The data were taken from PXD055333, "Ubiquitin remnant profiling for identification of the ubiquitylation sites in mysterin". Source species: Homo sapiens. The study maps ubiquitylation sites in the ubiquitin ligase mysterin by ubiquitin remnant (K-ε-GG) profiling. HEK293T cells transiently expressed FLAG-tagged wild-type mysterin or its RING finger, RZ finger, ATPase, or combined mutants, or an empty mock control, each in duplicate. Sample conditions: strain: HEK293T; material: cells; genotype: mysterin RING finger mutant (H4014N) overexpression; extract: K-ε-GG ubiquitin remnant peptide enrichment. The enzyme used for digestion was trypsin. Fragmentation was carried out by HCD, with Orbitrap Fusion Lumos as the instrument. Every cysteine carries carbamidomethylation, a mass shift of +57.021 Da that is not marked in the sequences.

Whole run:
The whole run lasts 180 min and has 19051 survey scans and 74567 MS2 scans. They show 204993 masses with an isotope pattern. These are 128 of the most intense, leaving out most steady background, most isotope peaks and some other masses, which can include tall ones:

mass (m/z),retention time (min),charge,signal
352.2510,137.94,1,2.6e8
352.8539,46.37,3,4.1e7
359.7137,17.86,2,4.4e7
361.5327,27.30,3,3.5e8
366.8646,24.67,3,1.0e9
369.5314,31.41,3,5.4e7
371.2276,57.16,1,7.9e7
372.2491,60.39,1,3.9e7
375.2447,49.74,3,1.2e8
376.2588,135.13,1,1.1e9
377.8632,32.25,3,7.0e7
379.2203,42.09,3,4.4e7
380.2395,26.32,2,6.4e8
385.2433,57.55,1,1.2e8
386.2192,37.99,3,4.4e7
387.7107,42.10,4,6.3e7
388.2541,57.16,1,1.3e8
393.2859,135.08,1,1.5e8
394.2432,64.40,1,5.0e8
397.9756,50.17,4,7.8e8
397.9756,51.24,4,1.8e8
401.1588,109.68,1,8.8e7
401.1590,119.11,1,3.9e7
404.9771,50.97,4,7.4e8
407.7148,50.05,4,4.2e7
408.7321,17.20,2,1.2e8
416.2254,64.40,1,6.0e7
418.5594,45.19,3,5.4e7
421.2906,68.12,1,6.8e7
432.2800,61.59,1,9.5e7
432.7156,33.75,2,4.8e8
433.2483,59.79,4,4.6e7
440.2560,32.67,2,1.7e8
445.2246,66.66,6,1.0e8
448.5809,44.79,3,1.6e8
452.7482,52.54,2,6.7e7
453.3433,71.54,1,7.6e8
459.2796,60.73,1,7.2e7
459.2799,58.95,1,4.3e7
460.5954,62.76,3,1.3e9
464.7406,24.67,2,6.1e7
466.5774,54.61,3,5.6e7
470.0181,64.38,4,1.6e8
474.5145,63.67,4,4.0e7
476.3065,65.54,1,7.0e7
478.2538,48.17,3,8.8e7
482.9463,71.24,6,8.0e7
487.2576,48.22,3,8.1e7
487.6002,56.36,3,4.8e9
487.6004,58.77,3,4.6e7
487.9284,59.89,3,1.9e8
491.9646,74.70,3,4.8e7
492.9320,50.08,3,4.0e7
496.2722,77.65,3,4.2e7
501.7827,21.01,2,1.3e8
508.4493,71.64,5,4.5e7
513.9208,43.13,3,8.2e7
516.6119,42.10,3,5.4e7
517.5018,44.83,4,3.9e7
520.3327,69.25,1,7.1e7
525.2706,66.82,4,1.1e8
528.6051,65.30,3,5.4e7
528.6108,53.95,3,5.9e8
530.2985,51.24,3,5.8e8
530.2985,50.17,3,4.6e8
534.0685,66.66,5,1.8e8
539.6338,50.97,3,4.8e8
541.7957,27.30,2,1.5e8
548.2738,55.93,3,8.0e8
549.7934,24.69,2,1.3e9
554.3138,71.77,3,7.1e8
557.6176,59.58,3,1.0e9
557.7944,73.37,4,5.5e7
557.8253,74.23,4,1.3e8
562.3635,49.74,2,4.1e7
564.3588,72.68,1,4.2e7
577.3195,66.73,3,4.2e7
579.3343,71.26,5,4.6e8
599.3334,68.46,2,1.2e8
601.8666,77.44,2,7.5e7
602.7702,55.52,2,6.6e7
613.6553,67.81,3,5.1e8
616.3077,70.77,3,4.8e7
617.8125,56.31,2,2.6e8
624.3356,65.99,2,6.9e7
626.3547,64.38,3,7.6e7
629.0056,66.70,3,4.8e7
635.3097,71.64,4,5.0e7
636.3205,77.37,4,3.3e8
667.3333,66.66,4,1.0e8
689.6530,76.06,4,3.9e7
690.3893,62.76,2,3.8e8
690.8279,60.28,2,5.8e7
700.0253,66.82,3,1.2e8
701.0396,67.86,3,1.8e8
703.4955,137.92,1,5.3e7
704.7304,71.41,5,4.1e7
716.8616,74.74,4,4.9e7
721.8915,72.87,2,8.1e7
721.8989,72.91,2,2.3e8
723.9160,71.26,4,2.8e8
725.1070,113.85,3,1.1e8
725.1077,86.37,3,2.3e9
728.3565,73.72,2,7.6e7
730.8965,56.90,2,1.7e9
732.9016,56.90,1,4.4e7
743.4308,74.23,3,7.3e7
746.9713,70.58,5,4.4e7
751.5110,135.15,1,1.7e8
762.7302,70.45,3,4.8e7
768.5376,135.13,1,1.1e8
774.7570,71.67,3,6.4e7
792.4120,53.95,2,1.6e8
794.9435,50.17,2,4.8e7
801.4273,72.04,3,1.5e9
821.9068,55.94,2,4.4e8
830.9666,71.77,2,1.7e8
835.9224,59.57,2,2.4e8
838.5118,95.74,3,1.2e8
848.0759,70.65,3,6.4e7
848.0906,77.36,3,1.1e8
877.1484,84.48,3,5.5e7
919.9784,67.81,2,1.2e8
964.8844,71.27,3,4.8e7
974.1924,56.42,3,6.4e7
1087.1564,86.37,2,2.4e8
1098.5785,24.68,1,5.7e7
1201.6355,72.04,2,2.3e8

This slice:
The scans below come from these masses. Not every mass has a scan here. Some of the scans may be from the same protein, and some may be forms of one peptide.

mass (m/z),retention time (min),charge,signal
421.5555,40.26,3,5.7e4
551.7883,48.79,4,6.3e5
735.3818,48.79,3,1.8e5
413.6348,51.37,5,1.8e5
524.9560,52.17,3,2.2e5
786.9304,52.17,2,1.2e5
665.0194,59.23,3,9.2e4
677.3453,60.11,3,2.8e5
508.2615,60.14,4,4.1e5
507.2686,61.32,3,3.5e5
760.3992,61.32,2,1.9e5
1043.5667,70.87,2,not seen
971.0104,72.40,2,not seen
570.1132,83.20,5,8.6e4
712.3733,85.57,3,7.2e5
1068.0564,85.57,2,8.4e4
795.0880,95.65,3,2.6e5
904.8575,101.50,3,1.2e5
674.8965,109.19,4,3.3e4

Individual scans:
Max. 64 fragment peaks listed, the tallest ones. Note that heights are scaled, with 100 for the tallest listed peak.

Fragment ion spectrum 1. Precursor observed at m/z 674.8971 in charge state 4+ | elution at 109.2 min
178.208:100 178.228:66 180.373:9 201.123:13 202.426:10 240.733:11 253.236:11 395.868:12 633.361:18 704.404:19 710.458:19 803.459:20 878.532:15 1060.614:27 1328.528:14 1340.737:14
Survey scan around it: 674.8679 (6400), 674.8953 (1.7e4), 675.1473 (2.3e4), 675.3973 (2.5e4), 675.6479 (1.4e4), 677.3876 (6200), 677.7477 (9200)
Peaks accounted for:
m/z 633.361: y(5)
m/z 704.404: y(6)
m/z 803.459: y(7)
m/z 1060.614: y(10)
m/z 710.458: b(6)
m/z 878.532: b(8)
Ranking:
#1 IAGK(+114.04)IIPAIATTTATVSGLVALEMIK: 0.60
Source protein: Ubiquitin-like modifier-activating enzyme 6 (UBA6, A0AVT1), if the peptide is right

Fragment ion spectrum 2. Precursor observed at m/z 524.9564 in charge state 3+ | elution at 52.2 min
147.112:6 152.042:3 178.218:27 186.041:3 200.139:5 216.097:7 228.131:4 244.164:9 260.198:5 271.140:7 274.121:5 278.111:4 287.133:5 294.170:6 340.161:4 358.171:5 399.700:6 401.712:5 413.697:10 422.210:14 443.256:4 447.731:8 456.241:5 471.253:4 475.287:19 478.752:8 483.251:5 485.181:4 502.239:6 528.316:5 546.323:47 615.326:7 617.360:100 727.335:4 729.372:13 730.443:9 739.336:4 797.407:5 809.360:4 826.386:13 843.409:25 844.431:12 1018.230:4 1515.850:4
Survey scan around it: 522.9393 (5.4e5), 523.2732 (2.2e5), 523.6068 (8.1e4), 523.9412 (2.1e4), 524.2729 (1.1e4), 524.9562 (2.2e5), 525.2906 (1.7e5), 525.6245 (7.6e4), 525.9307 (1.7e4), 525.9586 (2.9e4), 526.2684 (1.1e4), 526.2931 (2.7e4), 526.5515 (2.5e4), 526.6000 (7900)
Peaks accounted for:
m/z 147.112: y(1)
m/z 260.198: y(2)
m/z 475.287: y(4)
m/z 546.323: y(5)
m/z 617.360: y(6)
m/z 730.443: y(7)
m/z 502.239: b(3)
m/z 615.326: b(4)
m/z 729.372: b(5)
m/z 843.409: b(6)
m/z 422.210: b(6)++
m/z 478.752: b(7)++
m/z 528.316: y(5)-H2O
m/z 471.253: y(9)-NH3++
m/z 826.386: b(6)-NH3
m/z 413.697: b(6)-NH3++
m/z 216.097: SQ internal
m/z 274.121: CL internal
m/z 287.133: ASQ internal
m/z 358.171: AASQ internal
Ranking:
#1 VK(+114.04)CLNNLAASQLK: 0.99
Source protein: Peptidyl-prolyl cis-trans isomerase FKBP8 (FKBP8, Q14318)

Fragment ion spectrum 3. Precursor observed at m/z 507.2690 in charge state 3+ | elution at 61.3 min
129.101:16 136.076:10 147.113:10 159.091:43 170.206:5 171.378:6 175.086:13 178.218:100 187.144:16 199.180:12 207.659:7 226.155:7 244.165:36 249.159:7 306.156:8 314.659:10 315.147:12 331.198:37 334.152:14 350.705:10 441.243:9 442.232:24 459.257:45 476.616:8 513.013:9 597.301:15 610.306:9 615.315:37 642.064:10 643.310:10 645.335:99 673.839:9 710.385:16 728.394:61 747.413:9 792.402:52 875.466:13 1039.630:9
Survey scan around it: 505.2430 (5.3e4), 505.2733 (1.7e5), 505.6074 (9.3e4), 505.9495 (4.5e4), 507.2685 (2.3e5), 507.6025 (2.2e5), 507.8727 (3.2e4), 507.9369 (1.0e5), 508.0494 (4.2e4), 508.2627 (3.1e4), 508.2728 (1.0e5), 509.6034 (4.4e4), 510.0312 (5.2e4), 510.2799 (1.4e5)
Peaks accounted for:
m/z 147.113: y(1)
m/z 244.165: y(2)
m/z 331.198: y(3)
m/z 459.257: y(4)
m/z 645.335: y(5)
m/z 792.402: y(6)
m/z 615.315: b(5)
m/z 728.394: b(6)
m/z 875.466: b(7)
m/z 129.101: y(1)-H2O
m/z 226.155: y(2)-H2O
m/z 441.243: y(4)-H2O
m/z 442.232: y(4)-NH3
m/z 314.659: y(5)-NH3++
m/z 597.301: b(5)-H2O
m/z 710.385: b(6)-H2O
m/z 315.147: WQ internal
m/z 334.152: FW internal
m/z 159.091: immonium W
Ranking:
#1 LK(+114.04)DGSLFWQSPK: 0.99
Source protein: Ubiquitin-like modifier-activating enzyme 6 (UBA6, A0AVT1)

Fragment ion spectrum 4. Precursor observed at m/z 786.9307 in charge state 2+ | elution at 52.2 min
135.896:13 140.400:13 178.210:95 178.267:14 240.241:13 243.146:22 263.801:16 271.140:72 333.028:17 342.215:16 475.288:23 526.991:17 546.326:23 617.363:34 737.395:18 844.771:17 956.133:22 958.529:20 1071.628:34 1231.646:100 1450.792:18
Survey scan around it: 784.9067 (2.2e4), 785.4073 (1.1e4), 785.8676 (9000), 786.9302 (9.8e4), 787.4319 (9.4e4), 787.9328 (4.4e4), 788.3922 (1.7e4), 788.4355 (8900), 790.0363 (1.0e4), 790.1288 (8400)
Same neutral mass as scan 2, at another charge and at about the same time. Recurring here: scan 2's y(4), y(5) and y(6).
Peaks accounted for:
m/z 475.288: y(4)
m/z 546.326: y(5)
m/z 617.363: y(6)
m/z 958.529: y(9)
m/z 1071.628: y(10)
m/z 1231.646: y(11)
m/z 737.395: y(12)++
m/z 342.215: b(2)
Ranking:
#1 VK(+114.04)CLNNLAASQLK: 0.99
Source protein: Peptidyl-prolyl cis-trans isomerase FKBP8 (FKBP8, Q14318)

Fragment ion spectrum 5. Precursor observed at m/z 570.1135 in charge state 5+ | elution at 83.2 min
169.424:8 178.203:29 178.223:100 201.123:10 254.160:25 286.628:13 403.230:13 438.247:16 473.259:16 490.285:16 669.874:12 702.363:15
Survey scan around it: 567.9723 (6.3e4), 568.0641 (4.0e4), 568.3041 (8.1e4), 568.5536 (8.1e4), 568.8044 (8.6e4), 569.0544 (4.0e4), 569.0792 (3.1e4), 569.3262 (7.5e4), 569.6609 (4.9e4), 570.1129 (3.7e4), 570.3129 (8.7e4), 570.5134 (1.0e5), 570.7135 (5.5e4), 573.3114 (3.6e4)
Peaks accounted for:
m/z 403.230: y(4)
m/z 669.874: y(12)++
m/z 254.160: b(2)
m/z 438.247: b(4)
m/z 201.123: y(2)-NH3
Ranking:
#1 RPPSPIK(+114.04)FDLNEPLHLSFLQNAAK: 0.60
Source protein: Ubiquitin-like modifier-activating enzyme 6 (UBA6, A0AVT1), if the peptide is right

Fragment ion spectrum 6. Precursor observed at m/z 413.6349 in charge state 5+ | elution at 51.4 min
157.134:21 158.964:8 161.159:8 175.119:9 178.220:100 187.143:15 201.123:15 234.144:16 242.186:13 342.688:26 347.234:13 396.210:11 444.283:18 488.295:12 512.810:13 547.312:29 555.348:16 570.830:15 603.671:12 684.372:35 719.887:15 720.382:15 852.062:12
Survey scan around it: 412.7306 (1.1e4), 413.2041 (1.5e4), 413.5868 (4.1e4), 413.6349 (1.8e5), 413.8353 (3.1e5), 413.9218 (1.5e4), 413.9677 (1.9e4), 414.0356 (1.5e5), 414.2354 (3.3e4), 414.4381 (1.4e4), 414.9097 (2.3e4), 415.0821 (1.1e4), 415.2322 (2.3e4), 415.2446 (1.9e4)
Peaks accounted for:
m/z 234.144: y(2)
m/z 347.234: y(3)
m/z 547.312: y(5)
m/z 684.372: y(6)
m/z 342.688: y(6)++
m/z 570.830: y(9)++
m/z 719.887: y(12)++
m/z 603.671: y(15)+++
Ranking:
#1 AALKLEPSNK(+114.04)TIHAELSK: 0.80
#2 AALK(+114.04)LEPSNKTIHAELSK: 0.10
Localization is not certain.
Source protein: Peptidyl-prolyl cis-trans isomerase FKBP8 (FKBP8, Q14318)

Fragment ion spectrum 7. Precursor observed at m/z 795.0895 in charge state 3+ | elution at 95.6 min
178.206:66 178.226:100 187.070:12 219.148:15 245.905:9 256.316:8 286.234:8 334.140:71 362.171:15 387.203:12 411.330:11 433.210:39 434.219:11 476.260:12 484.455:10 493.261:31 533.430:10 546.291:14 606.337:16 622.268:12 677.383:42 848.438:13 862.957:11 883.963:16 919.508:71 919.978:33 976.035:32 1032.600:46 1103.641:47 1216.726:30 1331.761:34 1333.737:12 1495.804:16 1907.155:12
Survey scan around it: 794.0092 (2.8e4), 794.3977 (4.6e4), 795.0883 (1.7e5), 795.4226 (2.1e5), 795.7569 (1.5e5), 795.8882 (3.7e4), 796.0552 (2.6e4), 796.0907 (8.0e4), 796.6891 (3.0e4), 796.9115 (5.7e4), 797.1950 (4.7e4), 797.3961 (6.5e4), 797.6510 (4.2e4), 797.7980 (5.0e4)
Peaks accounted for:
m/z 493.261: y(5)
m/z 606.337: y(6)
m/z 677.383: y(7)
m/z 919.508: y(8)
m/z 1032.600: y(9)
m/z 1103.641: y(10)
m/z 1216.726: y(11)
m/z 1331.761: y(12)
m/z 848.438: y(15)++
m/z 883.963: y(16)++
m/z 976.035: y(18)++
m/z 187.070: b(2)
m/z 334.140: b(3)
m/z 433.210: b(4)
m/z 546.291: b(5)
m/z 362.171: DFV internal
Ranking:
#1 ADFVLAANSYDLAIK(+114.04)AITSSAK: 0.99
Source protein: Peptidyl-prolyl cis-trans isomerase FKBP8 (FKBP8, Q14318)

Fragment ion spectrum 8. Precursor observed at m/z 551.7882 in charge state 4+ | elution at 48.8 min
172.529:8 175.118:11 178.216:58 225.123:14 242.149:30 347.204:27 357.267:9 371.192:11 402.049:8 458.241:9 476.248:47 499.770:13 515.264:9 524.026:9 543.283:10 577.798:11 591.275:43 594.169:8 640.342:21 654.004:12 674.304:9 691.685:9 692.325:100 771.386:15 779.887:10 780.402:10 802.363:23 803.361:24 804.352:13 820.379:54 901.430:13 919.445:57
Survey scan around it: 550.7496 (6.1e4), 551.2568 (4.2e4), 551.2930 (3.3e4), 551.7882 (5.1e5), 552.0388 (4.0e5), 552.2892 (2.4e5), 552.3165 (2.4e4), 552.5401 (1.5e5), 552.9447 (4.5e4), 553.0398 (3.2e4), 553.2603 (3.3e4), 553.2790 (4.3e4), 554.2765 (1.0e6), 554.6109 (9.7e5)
Peaks accounted for:
m/z 175.118: y(1)
m/z 347.204: y(3)
m/z 476.248: y(4)
m/z 591.275: y(5)
m/z 692.325: y(6)
m/z 820.379: y(7)
m/z 919.445: y(8)
m/z 779.887: y(13)++
m/z 242.149: b(2)
m/z 371.192: b(3)
m/z 458.241: y(4)-H2O
m/z 674.304: y(6)-H2O
m/z 802.363: y(7)-H2O
m/z 803.361: y(7)-NH3
m/z 901.430: y(8)-H2O
m/z 771.386: y(13)-NH3++
m/z 225.123: b(2)-NH3
m/z 640.342: PSNK(+114.04)V internal
Ranking:
#1 IQEFKPSNK(+114.04)VVQTDETAR: 0.70
#2 IQEFK(+114.04)PSNKVVQTDETAR: 0.25
Localization is not certain.
Source protein: Ubiquitin-like modifier-activating enzyme 6 (UBA6, A0AVT1)

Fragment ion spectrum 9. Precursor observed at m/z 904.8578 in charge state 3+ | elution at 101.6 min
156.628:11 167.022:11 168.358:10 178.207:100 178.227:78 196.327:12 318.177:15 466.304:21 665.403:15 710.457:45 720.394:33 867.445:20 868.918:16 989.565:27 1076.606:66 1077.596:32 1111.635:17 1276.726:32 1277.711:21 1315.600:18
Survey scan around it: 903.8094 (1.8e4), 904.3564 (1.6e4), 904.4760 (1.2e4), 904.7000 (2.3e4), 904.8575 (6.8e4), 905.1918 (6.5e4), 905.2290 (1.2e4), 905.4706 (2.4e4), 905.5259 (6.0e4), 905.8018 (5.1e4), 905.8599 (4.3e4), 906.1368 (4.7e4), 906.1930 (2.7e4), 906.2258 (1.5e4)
Peaks accounted for:
m/z 720.394: y(6)
m/z 989.565: y(9)
m/z 1076.606: y(10)
m/z 1276.726: y(12)
m/z 710.457: b(6)
Ranking:
#1 IAGK(+114.04)IIPAIATTTATVSGLVALEM(+15.99)IK: 0.60
Source protein: Ubiquitin-like modifier-activating enzyme 6 (UBA6, A0AVT1), if the peptide is right

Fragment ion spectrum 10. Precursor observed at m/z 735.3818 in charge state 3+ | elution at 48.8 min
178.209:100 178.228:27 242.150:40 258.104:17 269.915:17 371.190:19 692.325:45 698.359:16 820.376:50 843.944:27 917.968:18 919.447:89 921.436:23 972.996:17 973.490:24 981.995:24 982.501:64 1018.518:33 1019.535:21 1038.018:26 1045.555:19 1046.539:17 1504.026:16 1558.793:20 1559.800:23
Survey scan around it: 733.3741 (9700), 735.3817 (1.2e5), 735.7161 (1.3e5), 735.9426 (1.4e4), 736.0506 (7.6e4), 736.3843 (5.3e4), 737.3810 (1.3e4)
Peaks accounted for:
m/z 692.325: y(6)
m/z 820.376: y(7)
m/z 919.447: y(8)
m/z 1018.518: y(9)
m/z 1558.793: y(13)
m/z 843.944: y(14)++
m/z 981.995: y(16)++
m/z 242.150: b(2)
m/z 371.190: b(3)
m/z 972.996: y(16)-H2O++
m/z 973.490: y(16)-NH3++
m/z 1559.800: y(13) 13C
Ranking:
#1 IQEFKPSNK(+114.04)VVQTDETAR: 0.80
#2 IQEFK(+114.04)PSNKVVQTDETAR: 0.10
Localization is not certain.
Source protein: Ubiquitin-like modifier-activating enzyme 6 (UBA6, A0AVT1)

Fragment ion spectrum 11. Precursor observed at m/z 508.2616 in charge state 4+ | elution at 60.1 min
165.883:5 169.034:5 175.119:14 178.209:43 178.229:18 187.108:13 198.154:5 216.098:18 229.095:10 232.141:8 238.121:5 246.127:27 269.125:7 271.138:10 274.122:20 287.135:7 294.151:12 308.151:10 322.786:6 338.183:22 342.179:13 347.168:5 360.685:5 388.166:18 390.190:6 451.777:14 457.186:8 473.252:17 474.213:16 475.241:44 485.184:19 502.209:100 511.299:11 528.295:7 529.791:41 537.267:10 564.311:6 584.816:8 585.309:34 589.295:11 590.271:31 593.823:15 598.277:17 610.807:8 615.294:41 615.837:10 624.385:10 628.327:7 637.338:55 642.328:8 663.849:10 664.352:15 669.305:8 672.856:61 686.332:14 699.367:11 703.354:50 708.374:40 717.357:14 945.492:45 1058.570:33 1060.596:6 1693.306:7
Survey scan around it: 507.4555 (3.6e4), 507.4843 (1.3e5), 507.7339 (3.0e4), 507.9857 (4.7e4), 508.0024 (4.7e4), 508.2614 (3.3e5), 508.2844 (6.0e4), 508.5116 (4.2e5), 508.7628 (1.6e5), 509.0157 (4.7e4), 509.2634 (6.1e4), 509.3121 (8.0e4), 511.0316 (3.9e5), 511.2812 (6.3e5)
Peaks accounted for:
m/z 175.119: y(1)
m/z 338.183: y(2)
m/z 475.241: y(3)
m/z 238.121: y(3)++
m/z 590.271: y(4)
m/z 703.354: y(5)
m/z 945.492: y(6)
m/z 473.252: y(6)++
m/z 1058.570: y(7)
m/z 529.791: y(7)++
m/z 593.823: y(8)++
m/z 637.338: y(9)++
m/z 672.856: y(10)++
m/z 708.374: y(11)++
m/z 274.122: b(2)
m/z 388.166: b(3)
m/z 502.209: b(4)
m/z 615.294: b(5)
m/z 686.332: b(6)
m/z 664.352: b(11)++
m/z 584.816: y(8)-H2O++
m/z 585.309: y(8)-NH3++
m/z 628.327: y(9)-H2O++
m/z 663.849: y(10)-H2O++
m/z 699.367: y(11)-H2O++
m/z 485.184: b(4)-NH3
m/z 669.305: b(6)-NH3
m/z 246.127: a(2)
m/z 474.213: a(4)
m/z 216.098: SQ internal
m/z 229.095: NN internal
m/z 269.125: ASQ-H2O internal
m/z 287.135: ASQ internal
m/z 342.179: LNN internal
Ranking:
#1 CLNNLAASQLK(+114.04)LDHYR: 0.99
Source protein: Peptidyl-prolyl cis-trans isomerase FKBP8 (FKBP8, Q14318)

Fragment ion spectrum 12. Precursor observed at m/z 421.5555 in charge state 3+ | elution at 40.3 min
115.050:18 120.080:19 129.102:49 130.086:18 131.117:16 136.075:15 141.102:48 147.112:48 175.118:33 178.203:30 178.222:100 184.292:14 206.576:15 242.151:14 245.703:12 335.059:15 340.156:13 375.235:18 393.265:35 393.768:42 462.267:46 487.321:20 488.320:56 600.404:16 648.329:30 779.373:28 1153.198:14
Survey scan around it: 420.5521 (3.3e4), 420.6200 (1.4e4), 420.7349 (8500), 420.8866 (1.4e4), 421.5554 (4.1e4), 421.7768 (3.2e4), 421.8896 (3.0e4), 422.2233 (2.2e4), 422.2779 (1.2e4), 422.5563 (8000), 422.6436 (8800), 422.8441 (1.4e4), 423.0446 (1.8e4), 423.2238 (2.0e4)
Peaks accounted for:
m/z 175.118: y(1)
m/z 375.235: y(3)
m/z 462.267: y(4)
m/z 648.329: y(6)
m/z 779.373: y(7)
m/z 242.151: b(2)
Ranking:
#1 LQK(+114.04)MGESSLR: 0.95
Source protein: SWI/SNF-related matrix-associated actin-dependent regulator of chromatin subfamily A member 1 (SMARCA1, P28370)

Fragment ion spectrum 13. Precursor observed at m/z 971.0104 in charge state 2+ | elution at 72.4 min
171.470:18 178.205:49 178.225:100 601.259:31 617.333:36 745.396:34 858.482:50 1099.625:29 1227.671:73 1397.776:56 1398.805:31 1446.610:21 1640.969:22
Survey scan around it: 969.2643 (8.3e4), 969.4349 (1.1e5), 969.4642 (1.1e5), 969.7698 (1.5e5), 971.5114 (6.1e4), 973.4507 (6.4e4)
Peaks accounted for:
m/z 617.333: y(4)
m/z 745.396: y(5)
m/z 858.482: y(6)
m/z 1099.625: y(8)
m/z 1227.671: y(9)
m/z 1397.776: y(11)
m/z 601.259: b(6)
Ranking:
#1 (+42.01)-ASQSQGIQQLLQAEK(+114.04)R: 0.90
Source protein: V-type proton ATPase subunit G 1 (ATP6V1G1, O75348) (or a close relative)

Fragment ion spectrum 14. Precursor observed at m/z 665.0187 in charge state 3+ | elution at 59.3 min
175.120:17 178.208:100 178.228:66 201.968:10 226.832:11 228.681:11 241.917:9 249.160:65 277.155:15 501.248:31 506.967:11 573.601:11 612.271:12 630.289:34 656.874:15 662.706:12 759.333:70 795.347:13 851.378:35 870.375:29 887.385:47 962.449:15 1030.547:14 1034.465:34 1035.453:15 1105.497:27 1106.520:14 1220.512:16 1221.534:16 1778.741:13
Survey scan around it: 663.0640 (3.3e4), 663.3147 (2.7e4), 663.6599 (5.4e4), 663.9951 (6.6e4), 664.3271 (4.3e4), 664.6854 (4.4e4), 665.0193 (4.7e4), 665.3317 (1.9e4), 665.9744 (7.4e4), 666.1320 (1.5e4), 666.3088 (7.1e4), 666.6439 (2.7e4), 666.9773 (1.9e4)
Peaks accounted for: none made
Ranking: unassigned

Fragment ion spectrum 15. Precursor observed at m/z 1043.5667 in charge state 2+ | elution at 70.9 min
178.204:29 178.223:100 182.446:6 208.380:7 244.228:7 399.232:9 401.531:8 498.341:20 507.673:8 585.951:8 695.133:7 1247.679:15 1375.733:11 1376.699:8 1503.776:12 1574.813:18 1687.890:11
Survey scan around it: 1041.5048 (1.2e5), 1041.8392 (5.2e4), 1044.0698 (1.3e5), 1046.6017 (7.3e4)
Peaks accounted for:
m/z 498.341: y(4)
m/z 1247.679: y(11)
m/z 1375.733: y(12)
m/z 1503.776: y(13)
m/z 1574.813: y(14)
m/z 1687.890: y(15)
m/z 399.232: b(3)
Ranking:
#1 GK(+114.04)VLAQQGEYSEAIPILR: 0.90
Source protein: Peptidyl-prolyl cis-trans isomerase FKBP8 (FKBP8, Q14318)

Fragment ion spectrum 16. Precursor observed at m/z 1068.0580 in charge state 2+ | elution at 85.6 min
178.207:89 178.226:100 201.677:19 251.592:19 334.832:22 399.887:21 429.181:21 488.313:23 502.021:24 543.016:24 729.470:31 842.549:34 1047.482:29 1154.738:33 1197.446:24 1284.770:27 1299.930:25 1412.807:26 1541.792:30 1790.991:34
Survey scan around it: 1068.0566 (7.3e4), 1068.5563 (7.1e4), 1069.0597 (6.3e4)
Peaks accounted for:
m/z 488.313: y(3)
m/z 729.470: y(5)
m/z 842.549: y(6)
m/z 1154.738: y(9)
m/z 1412.807: y(11)
m/z 429.181: b(4)-H2O
Ranking:
#1 VDMTFEEEAQLLQLK(+114.04)VK: 0.85
Source protein: Peptidyl-prolyl cis-trans isomerase FKBP8 (FKBP8, Q14318)

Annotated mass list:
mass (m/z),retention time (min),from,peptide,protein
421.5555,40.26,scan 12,LQK(+114.04)MGESSLR,SMARCA1
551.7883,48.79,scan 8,IQEFKPSNK(+114.04)VVQTDETAR (site uncertain),UBA6
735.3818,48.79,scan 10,IQEFKPSNK(+114.04)VVQTDETAR (site uncertain),UBA6
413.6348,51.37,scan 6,AALKLEPSNK(+114.04)TIHAELSK (site uncertain),FKBP8
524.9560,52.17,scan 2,VK(+114.04)CLNNLAASQLK,FKBP8
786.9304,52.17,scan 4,VK(+114.04)CLNNLAASQLK,FKBP8
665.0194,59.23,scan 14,not assigned,-
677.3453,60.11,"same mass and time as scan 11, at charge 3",CLNNLAASQLK(+114.04)LDHYR,FKBP8
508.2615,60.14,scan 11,CLNNLAASQLK(+114.04)LDHYR,FKBP8
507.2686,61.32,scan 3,LK(+114.04)DGSLFWQSPK,UBA6
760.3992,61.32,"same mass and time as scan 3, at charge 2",LK(+114.04)DGSLFWQSPK,UBA6
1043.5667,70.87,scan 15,GK(+114.04)VLAQQGEYSEAIPILR,FKBP8
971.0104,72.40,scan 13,(+42.01)-ASQSQGIQQLLQAEK(+114.04)R,ATP6V1G1 (or a close relative)
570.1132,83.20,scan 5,RPPSPIK(+114.04)FDLNEPLHLSFLQNAAK (uncertain),"UBA6, if the peptide is right"
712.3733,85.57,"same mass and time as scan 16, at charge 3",VDMTFEEEAQLLQLK(+114.04)VK,FKBP8
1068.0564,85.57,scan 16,VDMTFEEEAQLLQLK(+114.04)VK,FKBP8
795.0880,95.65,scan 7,ADFVLAANSYDLAIK(+114.04)AITSSAK,FKBP8
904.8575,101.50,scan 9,IAGK(+114.04)IIPAIATTTATVSGLVALEM(+15.99)IK (uncertain),"UBA6, if the peptide is right"
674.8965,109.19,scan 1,IAGK(+114.04)IIPAIATTTATVSGLVALEMIK (uncertain),"UBA6, if the peptide is right"

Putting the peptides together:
- Scans 2, 4, 6, 7, 11, 15 and 16: 6 peptides of Peptidyl-prolyl cis-trans isomerase FKBP8 (FKBP8, Q14318). These scans cover residues 235-289 and 313-348 of its 412 residues.
- Scans 3, 8 and 10: 2 peptides of Ubiquitin-like modifier-activating enzyme 6 (UBA6, A0AVT1). These scans cover residues 728-739 and 792-809 of its 1052 residues. Scans 1, 5 and 9 may belong here too.